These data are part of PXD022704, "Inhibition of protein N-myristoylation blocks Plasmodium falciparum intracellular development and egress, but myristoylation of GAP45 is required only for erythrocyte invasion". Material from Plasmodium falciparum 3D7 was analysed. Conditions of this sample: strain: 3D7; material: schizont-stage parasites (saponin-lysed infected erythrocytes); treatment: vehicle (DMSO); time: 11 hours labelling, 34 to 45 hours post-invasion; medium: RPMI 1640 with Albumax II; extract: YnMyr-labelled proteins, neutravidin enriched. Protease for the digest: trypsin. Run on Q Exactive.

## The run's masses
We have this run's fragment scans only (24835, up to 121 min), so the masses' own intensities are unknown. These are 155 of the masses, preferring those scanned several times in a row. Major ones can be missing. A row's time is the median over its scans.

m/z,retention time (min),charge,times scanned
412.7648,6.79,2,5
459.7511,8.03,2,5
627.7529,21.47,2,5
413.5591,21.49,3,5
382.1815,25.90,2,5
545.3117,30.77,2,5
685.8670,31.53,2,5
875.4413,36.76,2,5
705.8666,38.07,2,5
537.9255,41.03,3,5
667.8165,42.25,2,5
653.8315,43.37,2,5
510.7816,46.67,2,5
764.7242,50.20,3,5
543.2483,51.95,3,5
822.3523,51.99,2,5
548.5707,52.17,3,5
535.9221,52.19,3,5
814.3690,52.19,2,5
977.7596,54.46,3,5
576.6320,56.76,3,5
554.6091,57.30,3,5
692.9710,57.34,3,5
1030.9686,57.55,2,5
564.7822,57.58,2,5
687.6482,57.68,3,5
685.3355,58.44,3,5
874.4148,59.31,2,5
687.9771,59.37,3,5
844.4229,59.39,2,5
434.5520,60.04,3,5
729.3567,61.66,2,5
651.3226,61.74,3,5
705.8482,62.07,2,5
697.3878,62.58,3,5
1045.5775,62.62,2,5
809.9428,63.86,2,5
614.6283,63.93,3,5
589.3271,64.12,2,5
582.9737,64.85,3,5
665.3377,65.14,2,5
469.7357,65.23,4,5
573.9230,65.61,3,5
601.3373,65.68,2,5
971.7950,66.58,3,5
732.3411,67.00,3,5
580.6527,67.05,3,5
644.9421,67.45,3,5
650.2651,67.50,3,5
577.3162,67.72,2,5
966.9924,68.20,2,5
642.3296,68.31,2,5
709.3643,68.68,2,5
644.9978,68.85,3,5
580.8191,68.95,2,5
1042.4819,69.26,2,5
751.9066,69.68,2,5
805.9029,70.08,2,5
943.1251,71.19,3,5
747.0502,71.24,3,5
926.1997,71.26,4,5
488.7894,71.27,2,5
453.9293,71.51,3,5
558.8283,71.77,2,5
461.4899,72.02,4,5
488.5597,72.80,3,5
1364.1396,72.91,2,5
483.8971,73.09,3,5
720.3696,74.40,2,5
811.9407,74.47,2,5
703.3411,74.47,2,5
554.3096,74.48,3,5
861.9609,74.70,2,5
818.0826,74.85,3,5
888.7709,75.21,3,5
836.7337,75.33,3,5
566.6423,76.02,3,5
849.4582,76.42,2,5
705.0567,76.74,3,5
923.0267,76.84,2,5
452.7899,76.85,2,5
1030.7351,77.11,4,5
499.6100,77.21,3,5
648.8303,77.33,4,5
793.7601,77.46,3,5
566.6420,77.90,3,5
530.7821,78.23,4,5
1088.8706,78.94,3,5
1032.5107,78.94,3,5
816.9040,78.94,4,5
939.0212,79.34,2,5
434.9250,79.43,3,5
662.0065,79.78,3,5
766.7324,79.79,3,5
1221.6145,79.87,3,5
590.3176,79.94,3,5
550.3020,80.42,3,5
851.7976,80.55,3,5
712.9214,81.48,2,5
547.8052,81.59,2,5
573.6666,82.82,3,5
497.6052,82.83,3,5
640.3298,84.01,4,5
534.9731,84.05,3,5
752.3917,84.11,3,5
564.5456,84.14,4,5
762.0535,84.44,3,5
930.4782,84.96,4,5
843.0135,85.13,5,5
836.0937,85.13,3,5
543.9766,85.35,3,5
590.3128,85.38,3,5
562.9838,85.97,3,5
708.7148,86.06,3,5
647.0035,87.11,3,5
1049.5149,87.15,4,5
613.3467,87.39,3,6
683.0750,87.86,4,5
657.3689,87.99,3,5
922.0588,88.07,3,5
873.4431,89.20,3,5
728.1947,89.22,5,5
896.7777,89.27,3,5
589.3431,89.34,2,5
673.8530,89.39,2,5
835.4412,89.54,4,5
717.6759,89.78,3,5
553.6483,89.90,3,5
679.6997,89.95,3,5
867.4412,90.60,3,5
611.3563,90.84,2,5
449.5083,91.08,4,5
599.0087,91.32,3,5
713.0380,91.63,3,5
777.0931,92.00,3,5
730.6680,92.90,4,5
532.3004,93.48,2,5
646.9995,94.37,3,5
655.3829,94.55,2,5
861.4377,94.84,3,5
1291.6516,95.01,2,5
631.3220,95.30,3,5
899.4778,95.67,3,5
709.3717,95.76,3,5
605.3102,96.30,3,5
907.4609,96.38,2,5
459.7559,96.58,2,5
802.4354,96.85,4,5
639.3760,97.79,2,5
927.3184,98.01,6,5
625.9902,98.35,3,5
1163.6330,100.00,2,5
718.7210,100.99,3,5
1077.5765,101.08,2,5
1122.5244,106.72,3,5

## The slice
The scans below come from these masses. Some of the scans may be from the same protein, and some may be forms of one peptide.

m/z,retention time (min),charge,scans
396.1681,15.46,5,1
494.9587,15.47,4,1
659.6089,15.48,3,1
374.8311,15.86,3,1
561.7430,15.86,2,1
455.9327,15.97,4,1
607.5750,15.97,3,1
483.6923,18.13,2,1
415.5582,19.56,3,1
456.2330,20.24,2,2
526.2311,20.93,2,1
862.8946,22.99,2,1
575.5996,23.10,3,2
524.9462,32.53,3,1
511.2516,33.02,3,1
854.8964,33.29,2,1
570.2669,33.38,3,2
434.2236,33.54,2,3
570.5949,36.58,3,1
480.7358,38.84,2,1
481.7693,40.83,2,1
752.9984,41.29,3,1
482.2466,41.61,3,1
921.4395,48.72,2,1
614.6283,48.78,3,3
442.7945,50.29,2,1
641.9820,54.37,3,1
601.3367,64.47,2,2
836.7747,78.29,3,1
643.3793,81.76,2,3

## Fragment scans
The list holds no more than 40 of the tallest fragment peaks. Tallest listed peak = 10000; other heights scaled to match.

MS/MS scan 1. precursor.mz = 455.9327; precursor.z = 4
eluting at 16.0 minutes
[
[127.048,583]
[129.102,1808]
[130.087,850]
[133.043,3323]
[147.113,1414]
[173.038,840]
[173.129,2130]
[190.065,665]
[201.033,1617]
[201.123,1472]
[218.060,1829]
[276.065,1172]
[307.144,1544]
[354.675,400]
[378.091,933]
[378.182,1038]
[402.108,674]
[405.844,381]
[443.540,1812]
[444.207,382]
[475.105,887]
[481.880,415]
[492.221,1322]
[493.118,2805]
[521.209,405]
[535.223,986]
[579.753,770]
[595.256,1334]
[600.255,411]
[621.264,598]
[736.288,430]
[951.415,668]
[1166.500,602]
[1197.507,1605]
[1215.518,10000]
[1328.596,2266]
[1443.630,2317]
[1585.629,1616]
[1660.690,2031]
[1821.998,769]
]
Match: C[Carbamidomethyl]GC[Carbamidomethyl]DLGERHDENAC[Carbamidomethyl]K (confidence 0.99)
Assignments: y1-H2O+ at 129.102 | y1-NH3+ at 130.087 | a1+ at 133.043 | y1+ at 147.113 | a2+ at 190.065 | b2+ at 218.060 | internal C[Carbamidomethyl]D at 276.065 | y2+ at 307.144 | b3+ at 378.091 | y3+ at 378.182 | y10+++ at 405.844 | y11+++ at 443.540 | b4-H2O+ at 475.105 | y12+++ at 481.880 | y4+ at 492.221 | b4+ at 493.118 | y13+++ at 535.223 | y9++ at 579.753 | y5+ at 621.264 | y6+ at 736.288 | y10-H2O+ at 1197.507 | y10+ at 1215.518 | y11+ at 1328.596 | y12+ at 1443.630 | y13-H2O+ at 1585.629 | y14+ at 1660.690

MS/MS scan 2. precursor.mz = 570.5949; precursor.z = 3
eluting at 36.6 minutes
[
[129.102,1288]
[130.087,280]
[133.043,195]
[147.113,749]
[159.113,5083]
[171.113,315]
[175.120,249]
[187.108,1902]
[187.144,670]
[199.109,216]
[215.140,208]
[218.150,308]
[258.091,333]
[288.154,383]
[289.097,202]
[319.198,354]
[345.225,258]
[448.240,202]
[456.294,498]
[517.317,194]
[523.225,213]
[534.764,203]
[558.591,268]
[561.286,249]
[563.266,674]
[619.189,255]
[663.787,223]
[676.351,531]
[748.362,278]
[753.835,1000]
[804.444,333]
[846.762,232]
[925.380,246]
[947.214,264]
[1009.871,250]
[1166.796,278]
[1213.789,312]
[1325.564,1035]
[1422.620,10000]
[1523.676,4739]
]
Match: SVTPC[Carbamidomethyl]DMN[Deamidated]KLDETAK (confidence 0.90)
Assignments: y1-H2O+ at 129.102 | y1-NH3+ at 130.087 | Imm-C(cam) at 133.043 | y1+ at 147.113 | a2+ at 159.113 | internal TP-CO at 171.113 | b2+ at 187.108 | internal TP at 199.109 | y2+ at 218.150 | internal PC[Carbamidomethyl] at 258.091 | b3+ at 288.154 | y3+ at 319.198 | y4+ at 448.240 | y5+ at 563.266 | internal PC[Carbamidomethyl]DMN[Deamidated] at 619.189 | y6+ at 676.351 | y13-NH3++ at 753.835 | y7+ at 804.444 | y11+ at 1325.564 | y12+ at 1422.620 | y13+ at 1523.676

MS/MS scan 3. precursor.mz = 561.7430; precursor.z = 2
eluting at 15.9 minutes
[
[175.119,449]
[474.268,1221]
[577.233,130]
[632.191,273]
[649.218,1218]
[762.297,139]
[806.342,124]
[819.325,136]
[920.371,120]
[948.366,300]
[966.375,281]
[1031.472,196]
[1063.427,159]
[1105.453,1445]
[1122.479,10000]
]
Match: RC[Carbamidomethyl]GC[Carbamidomethyl]DLGER (confidence 0.99)
Assignments: y1+ at 175.119 | y4+ at 474.268 | b5-NH3+ at 632.191 | b5+ at 649.218 | b6+ at 762.297 | y7+ at 806.342 | b7+ at 819.325 | a8+ at 920.371 | b8+ at 948.366 | y8+ at 966.375 | p+ at 1122.479

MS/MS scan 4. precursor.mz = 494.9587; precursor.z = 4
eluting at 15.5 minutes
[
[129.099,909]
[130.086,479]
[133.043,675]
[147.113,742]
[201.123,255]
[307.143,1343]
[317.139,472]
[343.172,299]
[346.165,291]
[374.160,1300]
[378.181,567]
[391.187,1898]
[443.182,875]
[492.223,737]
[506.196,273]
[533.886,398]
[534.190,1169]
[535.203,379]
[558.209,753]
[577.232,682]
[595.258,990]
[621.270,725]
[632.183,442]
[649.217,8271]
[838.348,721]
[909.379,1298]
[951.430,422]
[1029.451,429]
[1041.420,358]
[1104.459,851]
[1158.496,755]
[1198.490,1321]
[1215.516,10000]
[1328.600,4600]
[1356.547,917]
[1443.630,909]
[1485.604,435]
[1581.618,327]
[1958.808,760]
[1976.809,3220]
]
Compared with scan 1, this peptide measures about 156.10 Da heavier. Shared peaks include scan 1's y1+, y2+, y3+, y4+, y5+, y10+, y11+ and y12+. Moved by the same mass: scan 1's b2+ to 374.160 (b3+ here), b3+ to 534.190 (b4+ here), b4+ to 649.217 (b5+ here).
Match: RC[Carbamidomethyl]GC[Carbamidomethyl]DLGERHDENAC[Carbamidomethyl]K (confidence 0.99)
Assignments: y1-NH3+ at 130.086 | Imm-C(cam) at 133.043 | y1+ at 147.113 | y2+ at 307.143 | b2+ at 317.139 | internal GER at 343.172 | a3+ at 346.165 | b3+ at 374.160 | y3+ at 378.181 | y4+ at 492.223 | a4+ at 506.196 | b13+++ at 533.886 | b4+ at 534.190 | y5+ at 621.270 | b5+ at 649.217 | y8+ at 1029.451 | b9+ at 1104.459 | y9+ at 1158.496 | y10-NH3+ at 1198.490 | y10+ at 1215.516 | y11+ at 1328.600 | b11+ at 1356.547 | y12+ at 1443.630 | b12+ at 1485.604 | b13-H2O+ at 1581.618 | p+ at 1976.809

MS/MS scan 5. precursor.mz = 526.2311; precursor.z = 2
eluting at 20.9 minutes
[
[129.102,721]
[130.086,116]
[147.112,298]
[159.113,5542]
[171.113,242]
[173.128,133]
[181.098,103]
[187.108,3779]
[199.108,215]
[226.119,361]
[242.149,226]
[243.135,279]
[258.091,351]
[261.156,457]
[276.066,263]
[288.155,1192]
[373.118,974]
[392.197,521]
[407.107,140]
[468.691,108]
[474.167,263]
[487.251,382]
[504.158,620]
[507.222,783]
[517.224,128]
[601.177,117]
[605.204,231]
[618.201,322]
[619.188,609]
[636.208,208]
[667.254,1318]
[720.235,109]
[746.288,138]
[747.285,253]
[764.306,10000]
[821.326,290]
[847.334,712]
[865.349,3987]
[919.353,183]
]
Compared with scan 2, this peptide measures about 658.32 Da lighter. The peaks in common include that scan's b2+, b3+ and y1+. Moved by the same mass: that scan's y11+ to 667.254 (y5+ here), y12+ to 764.306 (y6+ here), y13+ to 865.349 (y7+ here).
Match: SVTPC[Carbamidomethyl]DMNK (confidence 0.99)
Assignments: y1-H2O+ at 129.102 | y1-NH3+ at 130.086 | y1+ at 147.112 | a2+ at 159.113 | internal TP-CO at 171.113 | internal TP-H2O at 181.098 | b2+ at 187.108 | internal TP at 199.108 | internal PC[Carbamidomethyl] at 258.091 | y2+ at 261.156 | internal C[Carbamidomethyl]D at 276.066 | b3+ at 288.155 | internal PC[Carbamidomethyl]D at 373.118 | y3+ at 392.197 | internal C[Carbamidomethyl]DM at 407.107 | internal TPC[Carbamidomethyl]D at 474.167 | internal PC[Carbamidomethyl]DM at 504.158 | y4+ at 507.222 | p-H2O++ at 517.224 | internal PC[Carbamidomethyl]DMN at 618.201 | y5+ at 667.254 | y6-H2O+ at 746.288 | y6-NH3+ at 747.285 | y6+ at 764.306 | y7-H2O+ at 847.334 | y7+ at 865.349

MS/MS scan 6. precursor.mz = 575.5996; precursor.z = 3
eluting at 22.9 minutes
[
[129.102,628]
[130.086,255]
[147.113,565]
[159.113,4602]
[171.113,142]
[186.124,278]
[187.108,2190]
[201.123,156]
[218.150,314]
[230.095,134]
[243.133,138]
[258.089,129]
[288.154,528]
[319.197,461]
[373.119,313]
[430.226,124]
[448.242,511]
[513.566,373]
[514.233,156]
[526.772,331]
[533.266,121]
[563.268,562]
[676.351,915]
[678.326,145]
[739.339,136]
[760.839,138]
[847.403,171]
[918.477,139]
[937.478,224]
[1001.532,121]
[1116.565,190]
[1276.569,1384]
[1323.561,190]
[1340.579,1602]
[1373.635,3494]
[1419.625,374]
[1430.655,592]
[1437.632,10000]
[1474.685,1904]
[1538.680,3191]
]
Relative to scan 2, the neutral mass is about 15.01 Da heavier. Shared peaks include scan 2's b2+, b3+, y1+, y2+, y3+, y4+, y5+ and y6+. Moved by the same mass: that scan's y11+ to 1340.579, y12+ to 1437.632, y13+ to 1538.680.
Match: SVTPC[Carbamidomethyl]DM[Oxidation]NKLDETAK (confidence 0.99)
Assignments: y1-H2O+ at 129.102 | y1-NH3+ at 130.086 | y1+ at 147.113 | a2+ at 159.113 | b2+ at 187.108 | y2-NH3+ at 201.123 | y2+ at 218.150 | internal PC[Carbamidomethyl]-CO at 230.095 | internal PC[Carbamidomethyl] at 258.089 | b3+ at 288.154 | y3+ at 319.197 | internal PC[Carbamidomethyl]D at 373.119 | y4-H2O+ at 430.226 | y4+ at 448.242 | y13+++ at 513.566 | y9++ at 533.266 | y5+ at 563.268 | y6+ at 676.351 | y13-H2O++ at 760.839 | y9-CH4SO+ at 1001.532 | y11-NH3+ at 1323.561 | y11+ at 1340.579 | y12-CH4SO+ at 1373.635 | y12-H2O+ at 1419.625 | y12+ at 1437.632 | y13-CH4SO+ at 1474.685 | y13+ at 1538.680

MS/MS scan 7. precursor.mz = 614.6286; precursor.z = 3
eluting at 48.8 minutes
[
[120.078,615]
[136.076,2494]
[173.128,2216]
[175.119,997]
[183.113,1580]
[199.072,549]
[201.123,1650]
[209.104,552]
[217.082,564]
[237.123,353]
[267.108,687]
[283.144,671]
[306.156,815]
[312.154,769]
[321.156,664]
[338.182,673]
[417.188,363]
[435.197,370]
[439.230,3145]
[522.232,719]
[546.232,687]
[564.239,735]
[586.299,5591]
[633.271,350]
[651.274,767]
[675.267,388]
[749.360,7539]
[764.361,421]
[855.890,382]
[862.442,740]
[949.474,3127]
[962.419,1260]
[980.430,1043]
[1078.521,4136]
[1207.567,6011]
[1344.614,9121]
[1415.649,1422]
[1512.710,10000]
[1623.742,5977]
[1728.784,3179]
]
Match: LSEPAHEESIYFTYR (confidence 0.99)
Assignments: Imm-Y at 136.076 | a2+ at 173.128 | y1+ at 175.119 | b2-H2O+ at 183.113 | internal SE-H2O at 199.072 | b2+ at 201.123 | internal AH at 209.104 | internal SE at 217.082 | internal HE at 267.108 | internal PAH at 306.156 | b3-H2O+ at 312.154 | y2-NH3+ at 321.156 | y2+ at 338.182 | internal EPAH at 435.197 | y3+ at 439.230 | internal PAHEE at 564.239 | y4+ at 586.299 | internal PAHEES at 651.274 | y5+ at 749.360 | b7+ at 764.361 | y14-H2O++ at 855.890 | y6+ at 862.442 | y7+ at 949.474 | b9-H2O+ at 962.419 | b9+ at 980.430 | y8+ at 1078.521 | y9+ at 1207.567 | y10+ at 1344.614 | y11+ at 1415.649 | y12+ at 1512.710 | y13-H2O+ at 1623.742 | y14+ at 1728.784

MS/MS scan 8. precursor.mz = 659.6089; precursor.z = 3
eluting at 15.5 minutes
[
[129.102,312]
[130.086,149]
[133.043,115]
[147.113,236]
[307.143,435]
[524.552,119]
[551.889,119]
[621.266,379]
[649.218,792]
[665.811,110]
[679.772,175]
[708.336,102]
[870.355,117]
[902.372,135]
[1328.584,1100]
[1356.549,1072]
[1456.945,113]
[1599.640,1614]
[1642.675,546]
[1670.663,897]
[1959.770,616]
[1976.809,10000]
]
Same neutral mass as scan 4, at another charge and at about the same time. Shared peaks include that scan's b5+, b11+, y1+, y2+ and y5+.
Match: RC[Carbamidomethyl]GC[Carbamidomethyl]DLGERHDENAC[Carbamidomethyl]K (confidence 0.90)
Assignments: y1-H2O+ at 129.102 | y1-NH3+ at 130.086 | Imm-C(cam) at 133.043 | y1+ at 147.113 | y2+ at 307.143 | y5+ at 621.266 | b5+ at 649.218 | b11+ at 1356.549 | b13+ at 1599.640 | y14-H2O+ at 1642.675 | b14+ at 1670.663 | p+ at 1976.809

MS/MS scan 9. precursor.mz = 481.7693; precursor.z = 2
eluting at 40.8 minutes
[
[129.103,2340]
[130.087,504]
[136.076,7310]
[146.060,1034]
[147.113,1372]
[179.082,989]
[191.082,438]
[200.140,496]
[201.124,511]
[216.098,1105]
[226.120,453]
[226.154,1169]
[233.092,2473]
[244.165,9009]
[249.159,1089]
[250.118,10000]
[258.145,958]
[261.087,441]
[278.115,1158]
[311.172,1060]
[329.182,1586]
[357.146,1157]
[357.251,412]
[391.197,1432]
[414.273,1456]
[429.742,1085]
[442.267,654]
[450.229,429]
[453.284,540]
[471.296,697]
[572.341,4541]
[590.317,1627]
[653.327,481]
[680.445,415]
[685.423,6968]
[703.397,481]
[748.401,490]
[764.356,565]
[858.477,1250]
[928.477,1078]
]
Match: NYLTNIPK (confidence 0.99)
Assignments: y1-H2O+ at 129.103 | y1-NH3+ at 130.087 | Imm-Y at 136.076 | y1+ at 147.113 | internal TN at 216.098 | y2-H2O+ at 226.154 | y2+ at 244.165 | a2+ at 250.118 | b2-NH3+ at 261.087 | b2+ at 278.115 | internal LTN-H2O at 311.172 | internal LTN at 329.182 | y3+ at 357.251 | b3+ at 391.197 | internal LTNI at 442.267 | y4-H2O+ at 453.284 | y4+ at 471.296 | y5+ at 572.341 | y6+ at 685.423

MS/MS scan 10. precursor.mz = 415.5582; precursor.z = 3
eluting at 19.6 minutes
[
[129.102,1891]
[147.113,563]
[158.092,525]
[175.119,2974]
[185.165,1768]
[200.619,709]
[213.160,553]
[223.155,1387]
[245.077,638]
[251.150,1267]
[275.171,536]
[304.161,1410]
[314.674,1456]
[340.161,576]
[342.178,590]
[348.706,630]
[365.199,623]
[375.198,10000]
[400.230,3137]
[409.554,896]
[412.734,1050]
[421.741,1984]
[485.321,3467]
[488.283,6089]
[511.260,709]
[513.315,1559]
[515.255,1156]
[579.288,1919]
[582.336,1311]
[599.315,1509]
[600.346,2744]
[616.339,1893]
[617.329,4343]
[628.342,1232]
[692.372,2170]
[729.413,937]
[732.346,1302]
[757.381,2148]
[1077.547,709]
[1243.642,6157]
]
Match: RKDIDELAER (confidence 0.99)
Assignments: y1-NH3+ at 158.092 | y1+ at 175.119 | b3++ at 200.619 | internal DE at 245.077 | y2+ at 304.161 | b5++ at 314.674 | y3+ at 375.198 | b3+ at 400.230 | p-H2O+++ at 409.554 | a4+ at 485.321 | y4+ at 488.283 | b4+ at 513.315 | y5-H2O+ at 599.315 | a5+ at 600.346 | y5+ at 617.329 | b5+ at 628.342 | y6+ at 732.346 | b6+ at 757.381

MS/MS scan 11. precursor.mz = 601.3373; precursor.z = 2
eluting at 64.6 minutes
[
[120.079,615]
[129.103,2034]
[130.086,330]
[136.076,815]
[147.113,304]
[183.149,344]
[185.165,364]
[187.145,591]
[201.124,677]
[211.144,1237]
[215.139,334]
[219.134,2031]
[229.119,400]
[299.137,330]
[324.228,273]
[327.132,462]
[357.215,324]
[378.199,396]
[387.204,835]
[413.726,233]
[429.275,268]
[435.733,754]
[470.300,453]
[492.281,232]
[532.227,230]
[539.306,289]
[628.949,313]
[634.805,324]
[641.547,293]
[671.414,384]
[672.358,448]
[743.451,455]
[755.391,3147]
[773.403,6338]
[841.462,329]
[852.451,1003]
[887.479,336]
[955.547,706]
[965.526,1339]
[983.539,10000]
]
Match: KIDLSDTPLLS (confidence 0.99)
Assignments: internal PL-CO at 183.149 | y2-H2O+ at 201.124 | internal PL at 211.144 | y2+ at 219.134 | internal ID at 229.119 | internal PLL at 324.228 | b3+ at 357.215 | b7-H2O++ at 378.199 | b7++ at 387.204 | y4+ at 429.275 | b8++ at 435.733 | b4+ at 470.300 | b9++ at 492.281 | b6+ at 672.358 | b7-H2O+ at 755.391 | b7+ at 773.403 | b8-H2O+ at 852.451 | a9+ at 955.547 | b9-H2O+ at 965.526 | b9+ at 983.539

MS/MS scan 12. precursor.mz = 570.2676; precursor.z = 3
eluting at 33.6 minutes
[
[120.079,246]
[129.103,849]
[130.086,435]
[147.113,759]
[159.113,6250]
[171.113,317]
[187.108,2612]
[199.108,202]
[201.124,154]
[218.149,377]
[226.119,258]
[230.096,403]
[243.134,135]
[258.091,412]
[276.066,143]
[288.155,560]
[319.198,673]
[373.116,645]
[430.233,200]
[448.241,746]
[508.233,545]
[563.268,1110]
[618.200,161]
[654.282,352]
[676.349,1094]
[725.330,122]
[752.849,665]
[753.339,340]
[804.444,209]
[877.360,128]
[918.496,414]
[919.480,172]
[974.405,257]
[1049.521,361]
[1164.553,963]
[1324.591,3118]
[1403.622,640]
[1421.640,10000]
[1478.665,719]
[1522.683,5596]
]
Compared with scan 2, this peptide measures about 0.98 Da lighter. Shared peaks include that scan's b3+, y1+, y2+, y3+, y4+, y5+, y6+ and y7+. Shifted by that mass: scan 2's y11+ to 1324.591, y12+ to 1421.640, y13+ to 1522.683.
Match: SVTPC[Carbamidomethyl]DMNKLDETAK (confidence 0.99)
Assignments: y1-H2O+ at 129.103 | y1-NH3+ at 130.086 | y1+ at 147.113 | a2+ at 159.113 | internal TP-CO at 171.113 | b2+ at 187.108 | internal TP at 199.108 | y2-NH3+ at 201.124 | y2+ at 218.149 | internal PC[Carbamidomethyl]-CO at 230.096 | internal PC[Carbamidomethyl] at 258.091 | internal C[Carbamidomethyl]D at 276.066 | b3+ at 288.155 | y3+ at 319.198 | internal PC[Carbamidomethyl]D at 373.116 | y4-H2O+ at 430.233 | y4+ at 448.241 | y13+++ at 508.233 | y5+ at 563.268 | internal PC[Carbamidomethyl]DMN at 618.200 | y11-NH3++ at 654.282 | y6+ at 676.349 | y13-H2O++ at 752.849 | y13-NH3++ at 753.339 | y7+ at 804.444 | y8+ at 918.496 | y9+ at 1049.521 | y10+ at 1164.553 | y11+ at 1324.591 | y12-H2O+ at 1403.622 | y12+ at 1421.640 | y13+ at 1522.683

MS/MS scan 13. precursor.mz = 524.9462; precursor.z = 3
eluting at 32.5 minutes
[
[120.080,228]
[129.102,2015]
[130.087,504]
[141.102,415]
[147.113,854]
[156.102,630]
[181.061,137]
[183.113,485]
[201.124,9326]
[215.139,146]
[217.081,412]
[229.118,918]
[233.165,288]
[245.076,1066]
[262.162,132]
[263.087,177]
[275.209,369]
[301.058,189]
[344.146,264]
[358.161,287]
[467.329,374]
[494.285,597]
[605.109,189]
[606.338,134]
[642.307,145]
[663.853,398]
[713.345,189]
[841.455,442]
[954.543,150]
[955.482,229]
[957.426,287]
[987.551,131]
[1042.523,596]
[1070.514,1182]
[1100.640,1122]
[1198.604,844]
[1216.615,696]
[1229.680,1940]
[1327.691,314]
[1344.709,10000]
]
Match: DIDELAERENLKK (confidence 0.99)
Assignments: y1-H2O+ at 129.102 | y1-NH3+ at 130.087 | y1+ at 147.113 | a2+ at 201.124 | internal DE-CO at 217.081 | b2+ at 229.118 | internal DE at 245.076 | y2+ at 275.209 | b3+ at 344.146 | internal IDE at 358.161 | y8++ at 494.285 | y10-H2O++ at 606.338 | y11-H2O++ at 663.853 | y8+ at 987.551 | y9+ at 1100.640 | y10+ at 1229.680 | y11-NH3+ at 1327.691 | y11+ at 1344.709

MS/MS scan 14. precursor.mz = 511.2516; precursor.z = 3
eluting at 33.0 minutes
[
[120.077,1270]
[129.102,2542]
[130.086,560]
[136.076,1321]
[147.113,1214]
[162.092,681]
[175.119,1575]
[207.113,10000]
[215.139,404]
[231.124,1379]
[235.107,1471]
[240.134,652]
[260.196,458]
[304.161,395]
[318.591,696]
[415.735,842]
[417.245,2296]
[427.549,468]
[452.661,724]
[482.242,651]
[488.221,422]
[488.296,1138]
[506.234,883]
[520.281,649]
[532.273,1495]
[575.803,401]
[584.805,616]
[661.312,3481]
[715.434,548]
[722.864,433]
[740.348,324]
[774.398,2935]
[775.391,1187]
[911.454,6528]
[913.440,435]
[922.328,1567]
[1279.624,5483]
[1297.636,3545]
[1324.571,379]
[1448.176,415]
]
Match: SFEEKHLEDLER (confidence 0.99)
Assignments: y1+ at 175.119 | a2+ at 207.113 | b2+ at 235.107 | y2+ at 304.161 | y3+ at 417.245 | y11+++ at 482.242 | y8++ at 520.281 | y4+ at 532.273 | y9++ at 584.805 | y5+ at 661.312 | y6+ at 774.398 | y7+ at 911.454 | y10-H2O+ at 1279.624 | y10+ at 1297.636

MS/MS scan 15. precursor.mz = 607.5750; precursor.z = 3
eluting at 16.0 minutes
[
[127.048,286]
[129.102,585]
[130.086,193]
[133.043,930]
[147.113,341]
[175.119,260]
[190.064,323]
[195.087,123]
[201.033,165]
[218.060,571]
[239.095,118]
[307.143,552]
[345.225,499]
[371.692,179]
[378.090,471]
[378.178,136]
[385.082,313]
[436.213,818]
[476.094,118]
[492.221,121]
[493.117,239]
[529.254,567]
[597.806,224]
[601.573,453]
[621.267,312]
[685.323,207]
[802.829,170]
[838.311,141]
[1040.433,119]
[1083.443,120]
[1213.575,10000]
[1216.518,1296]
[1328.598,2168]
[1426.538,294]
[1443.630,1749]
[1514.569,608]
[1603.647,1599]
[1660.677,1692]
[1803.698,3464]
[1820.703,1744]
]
Same neutral mass as scan 1, at another charge and at about the same time. Recurring here: scan 1's y1+, y2+, y3+, y4+, y5+, y11+, y12+ and y14+.
Match: C[Carbamidomethyl]GC[Carbamidomethyl]DLGERHDENAC[Carbamidomethyl]K (confidence 0.99)
Assignments: y1-H2O+ at 129.102 | y1-NH3+ at 130.086 | a1+ at 133.043 | y1+ at 147.113 | a2+ at 190.064 | b2+ at 218.060 | y2+ at 307.143 | b3+ at 378.090 | y3+ at 378.178 | y4+ at 492.221 | b4+ at 493.117 | p-H2O+++ at 601.573 | y5+ at 621.267 | y11+ at 1328.598 | y12+ at 1443.630 | b13+ at 1514.569 | y13+ at 1603.647 | y14+ at 1660.677 | p+ at 1820.703

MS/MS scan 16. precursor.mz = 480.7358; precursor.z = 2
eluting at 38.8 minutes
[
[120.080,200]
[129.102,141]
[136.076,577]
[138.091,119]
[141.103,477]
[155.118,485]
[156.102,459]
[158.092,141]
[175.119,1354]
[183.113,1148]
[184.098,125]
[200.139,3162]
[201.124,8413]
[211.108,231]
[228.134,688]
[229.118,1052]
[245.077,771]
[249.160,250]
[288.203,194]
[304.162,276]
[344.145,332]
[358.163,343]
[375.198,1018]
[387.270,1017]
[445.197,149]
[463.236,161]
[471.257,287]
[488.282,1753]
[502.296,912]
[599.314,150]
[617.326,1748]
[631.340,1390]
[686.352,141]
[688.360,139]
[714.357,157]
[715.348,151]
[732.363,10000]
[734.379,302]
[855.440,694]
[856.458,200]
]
Relative to scan 10, the neutral mass is about 284.20 Da lighter. Shared peaks include that scan's y1+, y2+, y3+, y4+ and y5+. Shifted by that mass: that scan's b4+ to 229.118 (b2+ here), b5+ to 344.145 (b3+ here).
Match: DIDELAER (confidence 0.99)
Assignments: y1-NH3+ at 158.092 | y1+ at 175.119 | a2+ at 201.124 | b2-H2O+ at 211.108 | b2+ at 229.118 | internal DE at 245.077 | y2+ at 304.162 | b3+ at 344.145 | y6-NH3++ at 358.163 | y3+ at 375.198 | y4-NH3+ at 471.257 | y4+ at 488.282 | y5-H2O+ at 599.314 | y5+ at 617.326

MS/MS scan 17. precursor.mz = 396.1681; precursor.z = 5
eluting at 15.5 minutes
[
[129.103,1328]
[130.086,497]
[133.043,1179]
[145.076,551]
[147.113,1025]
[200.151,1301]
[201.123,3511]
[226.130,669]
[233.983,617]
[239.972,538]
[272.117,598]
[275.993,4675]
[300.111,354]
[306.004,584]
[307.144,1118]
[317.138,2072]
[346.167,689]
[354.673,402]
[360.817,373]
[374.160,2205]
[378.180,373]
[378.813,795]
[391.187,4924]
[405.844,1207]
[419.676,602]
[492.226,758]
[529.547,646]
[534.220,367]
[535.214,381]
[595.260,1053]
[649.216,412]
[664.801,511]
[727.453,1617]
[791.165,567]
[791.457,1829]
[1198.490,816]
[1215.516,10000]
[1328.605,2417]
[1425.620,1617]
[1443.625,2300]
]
Same neutral mass as scan 8, at another charge and at about the same time. Shared peaks include that scan's b5+, y1+ and y2+.
Match: RC[Carbamidomethyl]GC[Carbamidomethyl]DLGERHDENAC[Carbamidomethyl]K (confidence 0.99)
Assignments: y1-H2O+ at 129.103 | y1-NH3+ at 130.086 | Imm-C(cam) at 133.043 | y1+ at 147.113 | b2-NH3+ at 300.111 | y2+ at 307.144 | b2+ at 317.138 | a3+ at 346.167 | b3+ at 374.160 | y3+ at 378.180 | y10+++ at 405.844 | y4+ at 492.226 | b5+ at 649.216 | y11++ at 664.801 | y10-NH3+ at 1198.490 | y10+ at 1215.516 | y11+ at 1328.605 | y12-H2O+ at 1425.620 | y12+ at 1443.625

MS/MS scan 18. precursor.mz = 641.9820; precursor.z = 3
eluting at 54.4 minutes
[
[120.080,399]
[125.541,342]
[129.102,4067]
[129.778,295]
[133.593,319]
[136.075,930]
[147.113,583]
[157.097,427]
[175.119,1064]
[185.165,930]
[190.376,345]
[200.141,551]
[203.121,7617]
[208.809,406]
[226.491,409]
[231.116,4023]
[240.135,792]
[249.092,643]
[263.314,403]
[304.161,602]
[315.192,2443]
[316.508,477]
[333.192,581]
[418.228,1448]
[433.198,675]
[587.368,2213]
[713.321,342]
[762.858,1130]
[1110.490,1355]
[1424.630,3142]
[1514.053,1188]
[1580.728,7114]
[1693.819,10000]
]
Match: MVLGVGEKEC[Carbamidomethyl]QFLEER (confidence 0.90)
Assignments: Imm-F at 120.080 | internal GV-CO at 129.102 | internal GV at 157.097 | y1+ at 175.119 | a2+ at 203.121 | b2+ at 231.116 | y2+ at 304.161 | y3+ at 433.198 | y8+ at 1110.490 | y11+ at 1424.630 | y13+ at 1580.728 | y14+ at 1693.819

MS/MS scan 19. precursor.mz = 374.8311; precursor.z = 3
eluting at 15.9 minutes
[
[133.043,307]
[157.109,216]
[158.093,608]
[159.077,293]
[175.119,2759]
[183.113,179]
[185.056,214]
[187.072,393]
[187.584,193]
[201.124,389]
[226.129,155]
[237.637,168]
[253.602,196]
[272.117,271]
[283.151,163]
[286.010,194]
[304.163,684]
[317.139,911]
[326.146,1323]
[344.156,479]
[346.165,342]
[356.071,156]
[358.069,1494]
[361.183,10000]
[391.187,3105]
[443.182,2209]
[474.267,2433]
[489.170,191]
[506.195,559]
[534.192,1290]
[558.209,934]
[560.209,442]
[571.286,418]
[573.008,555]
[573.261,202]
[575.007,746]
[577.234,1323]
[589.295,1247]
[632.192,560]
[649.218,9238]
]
The same neutral mass as scan 3, in a different charge state and at about the same time. Recurring here: that scan's b5+, y1+ and y4+.
Match: RC[Carbamidomethyl]GC[Carbamidomethyl]DLGER (confidence 0.99)
Assignments: Imm-C(cam) at 133.043 | y1-H2O+ at 157.109 | y1-NH3+ at 158.093 | internal GE-CO at 159.077 | y1+ at 175.119 | internal GE at 187.072 | b3++ at 187.584 | y4++ at 237.637 | y2+ at 304.163 | b2+ at 317.139 | y3-NH3+ at 344.156 | a3+ at 346.165 | y3+ at 361.183 | y4+ at 474.267 | a4+ at 506.195 | b4+ at 534.192 | y5-H2O+ at 571.286 | y5+ at 589.295 | b5-NH3+ at 632.192 | b5+ at 649.218

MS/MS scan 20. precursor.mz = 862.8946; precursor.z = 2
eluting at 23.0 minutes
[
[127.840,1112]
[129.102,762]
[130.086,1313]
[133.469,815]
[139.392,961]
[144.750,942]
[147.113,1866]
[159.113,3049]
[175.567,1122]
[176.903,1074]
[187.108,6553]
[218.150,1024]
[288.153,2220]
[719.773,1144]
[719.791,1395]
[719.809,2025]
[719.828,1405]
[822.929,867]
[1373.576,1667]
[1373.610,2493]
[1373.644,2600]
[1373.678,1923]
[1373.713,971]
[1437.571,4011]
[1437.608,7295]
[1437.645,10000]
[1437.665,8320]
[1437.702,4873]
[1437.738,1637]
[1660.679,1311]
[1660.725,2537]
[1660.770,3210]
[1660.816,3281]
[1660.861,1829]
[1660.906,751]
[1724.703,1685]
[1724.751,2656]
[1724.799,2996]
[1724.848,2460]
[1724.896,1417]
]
Same neutral mass as scan 6, in a different charge state and at about the same time. Shared peaks include that scan's b2+, b3+, y1+, y2+ and y12+.
Match: SVTPC[Carbamidomethyl]DM[Oxidation]NKLDETAK (confidence 0.90)
Assignments: y1-H2O+ at 129.102 | y1-NH3+ at 130.086 | y1+ at 147.113 | a2+ at 159.113 | b2+ at 187.108 | y2+ at 218.150 | b3+ at 288.153 | y12-CH4SO+ at 1373.644 | y12+ at 1437.645

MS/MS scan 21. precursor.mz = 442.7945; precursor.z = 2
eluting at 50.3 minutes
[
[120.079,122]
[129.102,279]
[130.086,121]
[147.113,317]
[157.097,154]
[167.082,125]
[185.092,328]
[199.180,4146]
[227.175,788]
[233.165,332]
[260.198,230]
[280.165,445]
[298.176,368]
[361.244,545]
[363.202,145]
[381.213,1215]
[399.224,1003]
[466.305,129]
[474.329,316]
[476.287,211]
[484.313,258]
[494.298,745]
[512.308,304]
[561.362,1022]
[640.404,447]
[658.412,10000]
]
Match: IIPSLTIK (confidence 0.99)
Assignments: y1-H2O+ at 129.102 | y1-NH3+ at 130.086 | y1+ at 147.113 | internal PS-CO at 157.097 | internal PS-H2O at 167.082 | internal PS at 185.092 | a2+ at 199.180 | b2+ at 227.175 | y2+ at 260.198 | internal IPS-H2O at 280.165 | internal IPS at 298.176 | y3+ at 361.244 | internal PSLT at 399.224 | y4+ at 474.329 | internal PSLTI at 512.308 | y5+ at 561.362 | y6-H2O+ at 640.404 | y6+ at 658.412

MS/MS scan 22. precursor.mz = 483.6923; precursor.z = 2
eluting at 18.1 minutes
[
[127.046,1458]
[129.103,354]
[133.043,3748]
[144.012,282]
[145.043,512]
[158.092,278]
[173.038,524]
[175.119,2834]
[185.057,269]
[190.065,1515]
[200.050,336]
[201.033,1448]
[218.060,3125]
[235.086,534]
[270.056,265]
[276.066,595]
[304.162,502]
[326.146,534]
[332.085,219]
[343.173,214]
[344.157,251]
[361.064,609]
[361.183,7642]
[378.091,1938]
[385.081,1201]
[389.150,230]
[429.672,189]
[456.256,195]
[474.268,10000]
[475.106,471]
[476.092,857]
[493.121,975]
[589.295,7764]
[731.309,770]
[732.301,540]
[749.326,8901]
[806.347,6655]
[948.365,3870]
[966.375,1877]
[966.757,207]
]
Against scan 3, the neutral mass is about 156.10 Da lighter. Recurring here: that scan's y1+, y4+ and y7+. Shifted by that mass: that scan's b5+ to 493.121 (b4+ here).
Match: C[Carbamidomethyl]GC[Carbamidomethyl]DLGER (confidence 0.99)
Assignments: a1+ at 133.043 | y1-NH3+ at 158.092 | y1+ at 175.119 | a2+ at 190.065 | b2-H2O+ at 200.050 | b2+ at 218.060 | internal C[Carbamidomethyl]D at 276.066 | y2+ at 304.162 | y3-H2O+ at 343.173 | y3-NH3+ at 344.157 | y3+ at 361.183 | b3+ at 378.091 | internal C[Carbamidomethyl]DL at 389.150 | y4-H2O+ at 456.256 | y4+ at 474.268 | b4-H2O+ at 475.106 | b4+ at 493.121 | y5+ at 589.295 | y6-H2O+ at 731.309 | y6-NH3+ at 732.301 | y6+ at 749.326 | y7+ at 806.347 | p+ at 966.375

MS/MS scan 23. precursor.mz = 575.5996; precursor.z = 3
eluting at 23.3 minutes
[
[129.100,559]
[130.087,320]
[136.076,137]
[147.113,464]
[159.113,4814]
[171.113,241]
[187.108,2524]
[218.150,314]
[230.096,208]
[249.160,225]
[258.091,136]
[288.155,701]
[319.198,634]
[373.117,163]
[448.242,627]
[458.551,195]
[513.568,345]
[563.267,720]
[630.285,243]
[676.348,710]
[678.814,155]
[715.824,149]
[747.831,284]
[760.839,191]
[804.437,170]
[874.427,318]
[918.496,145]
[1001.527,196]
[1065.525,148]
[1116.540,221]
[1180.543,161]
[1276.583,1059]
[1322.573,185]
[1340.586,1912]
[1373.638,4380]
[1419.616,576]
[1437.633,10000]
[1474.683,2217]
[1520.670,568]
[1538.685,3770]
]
Same precursor as scan 6 and at about the same time. Shared peaks include that scan's y3+, y4+, y5+, y6+, y11+, y12+, y13+ and y13+++.
Match: SVTPC[Carbamidomethyl]DM[Oxidation]NKLDETAK (confidence 0.99)
Assignments: y1-NH3+ at 130.087 | y1+ at 147.113 | a2+ at 159.113 | b2+ at 187.108 | y2+ at 218.150 | internal PC[Carbamidomethyl]-CO at 230.096 | internal PC[Carbamidomethyl] at 258.091 | b3+ at 288.155 | y3+ at 319.198 | internal PC[Carbamidomethyl]D at 373.117 | y4+ at 448.242 | y13+++ at 513.568 | y5+ at 563.267 | y6+ at 676.348 | y13-H2O++ at 760.839 | y7+ at 804.437 | y8+ at 918.496 | y9-CH4SO+ at 1001.527 | y9+ at 1065.525 | y10+ at 1180.543 | y11-CH4SO+ at 1276.583 | y11-H2O+ at 1322.573 | y11+ at 1340.586 | y12-CH4SO+ at 1373.638 | y12-H2O+ at 1419.616 | y12+ at 1437.633 | y13-CH4SO+ at 1474.683 | y13-H2O+ at 1520.670 | y13+ at 1538.685

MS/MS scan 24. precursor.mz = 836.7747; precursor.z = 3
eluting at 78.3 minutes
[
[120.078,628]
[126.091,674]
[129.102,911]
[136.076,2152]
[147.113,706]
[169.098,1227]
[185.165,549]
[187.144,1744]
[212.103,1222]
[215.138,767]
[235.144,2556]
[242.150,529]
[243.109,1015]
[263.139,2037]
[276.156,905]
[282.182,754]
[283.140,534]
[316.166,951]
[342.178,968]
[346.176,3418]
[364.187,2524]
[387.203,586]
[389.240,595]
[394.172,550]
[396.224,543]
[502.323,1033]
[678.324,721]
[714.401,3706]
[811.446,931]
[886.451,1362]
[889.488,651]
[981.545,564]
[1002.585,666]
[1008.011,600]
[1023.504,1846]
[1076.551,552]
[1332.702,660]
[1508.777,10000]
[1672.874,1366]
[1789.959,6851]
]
Match: VYTIQNPALPFAAVHGDPDIIEK (confidence 0.99)
Assignments: Imm-F at 120.078 | y1-H2O+ at 129.102 | Imm-Y at 136.076 | y1+ at 147.113 | internal PA at 169.098 | internal TI-CO at 187.144 | internal NP at 212.103 | internal TI at 215.138 | a2+ at 235.144 | internal IQ at 242.150 | internal QN at 243.109 | b2+ at 263.139 | y2+ at 276.156 | internal PAL at 282.182 | internal NPA at 283.140 | internal PFA at 316.166 | b3-H2O+ at 346.176 | b3+ at 364.187 | internal PFAA at 387.203 | y3+ at 389.240 | internal NPAL at 396.224 | y4+ at 502.323 | y6+ at 714.401 | y8+ at 886.451 | y19-NH3++ at 1008.011 | y9+ at 1023.504 | y14+ at 1508.777 | y17+ at 1789.959

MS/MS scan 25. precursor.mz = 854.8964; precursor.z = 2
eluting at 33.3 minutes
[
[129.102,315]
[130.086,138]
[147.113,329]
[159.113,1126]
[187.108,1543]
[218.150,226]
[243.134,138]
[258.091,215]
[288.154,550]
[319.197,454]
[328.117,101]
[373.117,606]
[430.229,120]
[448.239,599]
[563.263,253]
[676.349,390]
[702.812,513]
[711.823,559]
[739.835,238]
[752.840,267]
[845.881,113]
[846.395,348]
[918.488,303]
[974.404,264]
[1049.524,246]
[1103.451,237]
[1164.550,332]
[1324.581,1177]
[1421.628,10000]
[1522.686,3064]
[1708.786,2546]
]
The same neutral mass as scan 12, at another charge and at about the same time. The peaks in common include that scan's y5+, y6+, y8+, y9+, y10+, y11+, y12+ and y13+.
Match: SVTPC[Carbamidomethyl]DMNKLDETAK (confidence 0.99)
Assignments: y1-H2O+ at 129.102 | y1-NH3+ at 130.086 | y1+ at 147.113 | a2+ at 159.113 | b2+ at 187.108 | y2+ at 218.150 | internal PC[Carbamidomethyl] at 258.091 | b3+ at 288.154 | y3+ at 319.197 | internal PC[Carbamidomethyl]D at 373.117 | y4-H2O+ at 430.229 | y4+ at 448.239 | y5+ at 563.263 | y6+ at 676.349 | y12-NH3++ at 702.812 | y13-H2O++ at 752.840 | p-H2O++ at 845.881 | y8+ at 918.488 | y9+ at 1049.524 | y10+ at 1164.550 | y11+ at 1324.581 | y12+ at 1421.628 | y13+ at 1522.686 | p+ at 1708.786

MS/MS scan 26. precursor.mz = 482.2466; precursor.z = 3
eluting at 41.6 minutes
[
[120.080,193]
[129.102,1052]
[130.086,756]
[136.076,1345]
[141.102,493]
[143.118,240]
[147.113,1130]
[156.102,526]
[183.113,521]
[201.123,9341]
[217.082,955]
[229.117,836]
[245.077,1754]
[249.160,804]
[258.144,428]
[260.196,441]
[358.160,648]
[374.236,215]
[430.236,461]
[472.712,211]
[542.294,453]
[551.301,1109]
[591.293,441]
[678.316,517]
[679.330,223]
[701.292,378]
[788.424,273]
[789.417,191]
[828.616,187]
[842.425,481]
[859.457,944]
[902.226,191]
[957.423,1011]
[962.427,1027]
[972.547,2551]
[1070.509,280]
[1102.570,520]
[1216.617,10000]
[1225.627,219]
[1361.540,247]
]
Compared with scan 13, the neutral mass is about 128.10 Da lighter. Recurring here: scan 13's b2+ and y1+. Moved by the same mass, divided by the ion's charge: scan 13's y8+ to 859.457 (y7+ here), y8++ to 430.236 (y7++ here), y9+ to 972.547 (y8+ here), y11+ to 1216.617 (y10+ here).
Match: DIDELAERENLK (confidence 0.99)
Assignments: y1-H2O+ at 129.102 | y1-NH3+ at 130.086 | y1+ at 147.113 | a2+ at 201.123 | internal DE-CO at 217.082 | b2+ at 229.117 | internal DE at 245.077 | y2+ at 260.196 | internal IDE at 358.160 | y3+ at 374.236 | y7++ at 430.236 | y9-H2O++ at 542.294 | y9++ at 551.301 | y6+ at 788.424 | y7-NH3+ at 842.425 | y7+ at 859.457 | y8+ at 972.547 | y10+ at 1216.617

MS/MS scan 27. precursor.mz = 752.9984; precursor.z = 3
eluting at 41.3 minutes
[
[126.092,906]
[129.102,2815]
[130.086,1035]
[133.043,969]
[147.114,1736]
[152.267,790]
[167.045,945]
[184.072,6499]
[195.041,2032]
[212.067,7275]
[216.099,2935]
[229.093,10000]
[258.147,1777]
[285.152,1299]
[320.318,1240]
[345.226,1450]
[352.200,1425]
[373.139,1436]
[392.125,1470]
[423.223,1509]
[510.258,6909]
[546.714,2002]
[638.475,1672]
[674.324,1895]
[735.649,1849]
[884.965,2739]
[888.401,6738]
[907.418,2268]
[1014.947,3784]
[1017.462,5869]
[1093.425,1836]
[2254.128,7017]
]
Match: NNSQTIHC[Carbamidomethyl]GDIETNYSFEK (confidence 0.90)
Assignments: y1-H2O+ at 129.102 | y1-NH3+ at 130.086 | Imm-C(cam) at 133.043 | y1+ at 147.114 | b2-NH3+ at 212.067 | internal SQ at 216.099 | b2+ at 229.093 | y2-H2O+ at 258.147 | internal TIH at 352.200 | y3+ at 423.223 | y4+ at 510.258 | y7+ at 888.401 | y15++ at 907.418 | y17++ at 1014.947 | y8+ at 1017.462

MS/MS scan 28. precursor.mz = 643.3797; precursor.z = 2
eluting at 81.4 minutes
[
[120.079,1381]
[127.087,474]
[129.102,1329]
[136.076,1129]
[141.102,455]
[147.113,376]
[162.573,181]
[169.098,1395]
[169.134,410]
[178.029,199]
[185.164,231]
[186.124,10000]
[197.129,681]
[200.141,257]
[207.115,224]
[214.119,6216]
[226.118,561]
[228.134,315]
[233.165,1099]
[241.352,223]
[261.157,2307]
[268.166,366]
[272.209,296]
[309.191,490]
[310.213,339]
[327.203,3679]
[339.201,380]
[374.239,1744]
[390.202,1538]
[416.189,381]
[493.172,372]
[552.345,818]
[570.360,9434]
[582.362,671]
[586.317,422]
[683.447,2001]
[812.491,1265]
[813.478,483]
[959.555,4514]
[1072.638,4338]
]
Match: NVLFEIPVLNK (confidence 0.99)
Assignments: Imm-F at 120.079 | y1-H2O+ at 129.102 | y1+ at 147.113 | internal PV-CO at 169.134 | a2+ at 186.124 | internal PV at 197.129 | internal LN-CO at 200.141 | b2+ at 214.119 | internal LN at 228.134 | y2+ at 261.157 | b3-H2O+ at 309.191 | internal IPV at 310.213 | b3+ at 327.203 | y3+ at 374.239 | internal LFE at 390.202 | y5+ at 570.360 | y6+ at 683.447 | y7+ at 812.491 | y8+ at 959.555 | y9+ at 1072.638

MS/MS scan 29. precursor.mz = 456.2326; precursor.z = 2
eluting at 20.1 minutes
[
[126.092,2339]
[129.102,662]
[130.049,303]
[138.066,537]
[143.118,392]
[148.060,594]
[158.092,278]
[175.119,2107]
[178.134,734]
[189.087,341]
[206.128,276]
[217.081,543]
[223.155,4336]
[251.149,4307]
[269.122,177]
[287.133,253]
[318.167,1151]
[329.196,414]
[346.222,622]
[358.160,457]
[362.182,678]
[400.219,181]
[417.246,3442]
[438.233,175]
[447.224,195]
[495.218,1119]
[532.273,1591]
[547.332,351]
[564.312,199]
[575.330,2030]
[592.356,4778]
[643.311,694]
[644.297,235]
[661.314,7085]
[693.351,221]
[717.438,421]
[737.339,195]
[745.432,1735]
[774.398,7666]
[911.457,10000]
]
Against scan 14, this peptide measures about 620.28 Da lighter. The peaks in common include scan 14's y1+, y3+, y4+, y5+ and y6+.
Match: HLEDLER (confidence 0.99)
Assignments: y1-NH3+ at 158.092 | y1+ at 175.119 | a2+ at 223.155 | b2+ at 251.149 | y2-NH3+ at 287.133 | internal LED at 358.160 | b3-H2O+ at 362.182 | y3-NH3+ at 400.219 | y3+ at 417.246 | p-H2O++ at 447.224 | b4+ at 495.218 | y4+ at 532.273 | y5-H2O+ at 643.311 | y5-NH3+ at 644.297 | y5+ at 661.314 | b6+ at 737.339 | y6+ at 774.398 | p+ at 911.457

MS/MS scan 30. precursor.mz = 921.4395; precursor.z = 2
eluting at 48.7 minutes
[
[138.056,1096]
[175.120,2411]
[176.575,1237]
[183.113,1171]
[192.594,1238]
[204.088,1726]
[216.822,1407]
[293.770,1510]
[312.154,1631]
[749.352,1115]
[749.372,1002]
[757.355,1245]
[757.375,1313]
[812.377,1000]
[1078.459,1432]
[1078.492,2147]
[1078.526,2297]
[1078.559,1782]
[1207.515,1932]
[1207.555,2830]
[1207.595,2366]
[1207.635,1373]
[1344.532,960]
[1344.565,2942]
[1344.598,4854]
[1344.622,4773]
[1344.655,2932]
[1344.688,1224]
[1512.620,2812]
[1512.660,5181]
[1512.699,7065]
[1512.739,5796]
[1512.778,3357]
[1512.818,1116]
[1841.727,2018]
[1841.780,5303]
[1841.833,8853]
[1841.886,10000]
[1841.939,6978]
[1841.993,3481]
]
Same neutral mass as scan 7, at another charge and at about the same time. Shared peaks include scan 7's y1+, y5+, y8+, y9+, y10+ and y12+.
Match: LSEPAHEESIYFTYR (confidence 0.90)
Assignments: y1+ at 175.120 | b2-H2O+ at 183.113 | b3-H2O+ at 312.154 | y5+ at 749.352 | y13-H2O++ at 812.377 | y8+ at 1078.526 | y9+ at 1207.555 | y10+ at 1344.622 | y12+ at 1512.699

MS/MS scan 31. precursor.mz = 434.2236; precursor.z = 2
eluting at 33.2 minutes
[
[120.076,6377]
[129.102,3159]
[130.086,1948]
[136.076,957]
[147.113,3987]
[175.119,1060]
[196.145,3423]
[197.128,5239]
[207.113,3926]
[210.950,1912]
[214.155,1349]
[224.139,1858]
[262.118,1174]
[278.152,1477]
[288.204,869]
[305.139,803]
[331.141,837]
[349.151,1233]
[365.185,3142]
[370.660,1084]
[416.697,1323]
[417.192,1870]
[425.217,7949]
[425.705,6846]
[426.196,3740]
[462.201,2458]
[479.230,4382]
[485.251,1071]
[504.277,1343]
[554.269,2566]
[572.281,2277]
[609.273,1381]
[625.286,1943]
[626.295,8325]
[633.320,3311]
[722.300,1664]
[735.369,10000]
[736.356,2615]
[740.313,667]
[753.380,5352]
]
Match: QLFNSMK (confidence 0.99)
Assignments: y1-H2O+ at 129.102 | y1-NH3+ at 130.086 | y1+ at 147.113 | a2+ at 214.155 | b2-H2O+ at 224.139 | internal FN at 262.118 | y2+ at 278.152 | y5-NH3++ at 305.139 | internal FNS-H2O at 331.141 | internal FNS at 349.151 | y3+ at 365.185 | p-H2O++ at 425.217 | p-NH3++ at 425.705 | y4-NH3+ at 462.201 | y4+ at 479.230 | b4-H2O+ at 485.251 | b5-H2O+ at 572.281 | y5-NH3+ at 609.273 | y5+ at 626.295

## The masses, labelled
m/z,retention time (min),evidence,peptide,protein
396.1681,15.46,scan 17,RC[Carbamidomethyl]GC[Carbamidomethyl]DLGERHDENAC[Carbamidomethyl]K,GAP45
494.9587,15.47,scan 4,RC[Carbamidomethyl]GC[Carbamidomethyl]DLGERHDENAC[Carbamidomethyl]K,GAP45
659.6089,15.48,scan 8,RC[Carbamidomethyl]GC[Carbamidomethyl]DLGERHDENAC[Carbamidomethyl]K,GAP45
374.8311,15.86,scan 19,RC[Carbamidomethyl]GC[Carbamidomethyl]DLGER,GAP45
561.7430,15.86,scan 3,RC[Carbamidomethyl]GC[Carbamidomethyl]DLGER,GAP45
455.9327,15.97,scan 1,C[Carbamidomethyl]GC[Carbamidomethyl]DLGERHDENAC[Carbamidomethyl]K,GAP45
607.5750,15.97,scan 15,C[Carbamidomethyl]GC[Carbamidomethyl]DLGERHDENAC[Carbamidomethyl]K,GAP45
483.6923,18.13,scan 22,C[Carbamidomethyl]GC[Carbamidomethyl]DLGER,GAP45
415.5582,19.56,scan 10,RKDIDELAER,GAP45
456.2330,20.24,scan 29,HLEDLER,GAP45
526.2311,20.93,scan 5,SVTPC[Carbamidomethyl]DMNK,GAP45
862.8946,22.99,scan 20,SVTPC[Carbamidomethyl]DM[Oxidation]NKLDETAK,GAP45
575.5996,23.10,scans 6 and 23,SVTPC[Carbamidomethyl]DM[Oxidation]NKLDETAK,GAP45
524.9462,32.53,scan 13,DIDELAERENLKK,GAP45
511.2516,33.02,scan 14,SFEEKHLEDLER,GAP45
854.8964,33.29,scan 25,SVTPC[Carbamidomethyl]DMNKLDETAK,GAP45
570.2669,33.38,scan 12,SVTPC[Carbamidomethyl]DMNKLDETAK,GAP45
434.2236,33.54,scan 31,QLFNSMK,Malate:quinone oxidoreductase (C6KT09)
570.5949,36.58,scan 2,SVTPC[Carbamidomethyl]DMN[Deamidated]KLDETAK,GAP45
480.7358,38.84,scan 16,DIDELAER,GAP45
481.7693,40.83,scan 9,NYLTNIPK,Malate:quinone oxidoreductase (C6KT09)
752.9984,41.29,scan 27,NNSQTIHC[Carbamidomethyl]GDIETNYSFEK,Malate:quinone oxidoreductase (C6KT09)
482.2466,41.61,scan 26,DIDELAERENLK,GAP45
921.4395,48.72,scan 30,LSEPAHEESIYFTYR,GAP45
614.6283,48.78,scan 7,LSEPAHEESIYFTYR,GAP45
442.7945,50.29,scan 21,IIPSLTIK,Malate:quinone oxidoreductase (C6KT09)
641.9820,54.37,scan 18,MVLGVGEKEC[Carbamidomethyl]QFLEER,Malate:quinone oxidoreductase (C6KT09)
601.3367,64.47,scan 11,KIDLSDTPLLS,GAP45
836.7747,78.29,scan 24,VYTIQNPALPFAAVHGDPDIIEK,Malate:quinone oxidoreductase (C6KT09)
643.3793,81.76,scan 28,NVLFEIPVLNK,Malate:quinone oxidoreductase (C6KT09)

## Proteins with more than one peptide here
- Scans 1, 2, 3, 4, 5, 6, 7, 8, 10, 11, 12, 13, 14, 15, 16, 17, 19, 20, 22, 23, 25, 26, 29 and 30: 14 peptides of Glideosome-associated protein 45 (GAP45, Q8I5I8). These scans cover residues 15-29, 89-100, 141-170, 175-190 and 194-204 of its 204 residues.
- Scans 9, 18, 21, 24, 27, 28 and 31: 7 peptides of Malate:quinone oxidoreductase (PF3D7_0616800, C6KT09). These scans cover residues 117-135, 148-155, 168-183, 189-195, 329-351, 407-417 and 427-434 of its 521 residues.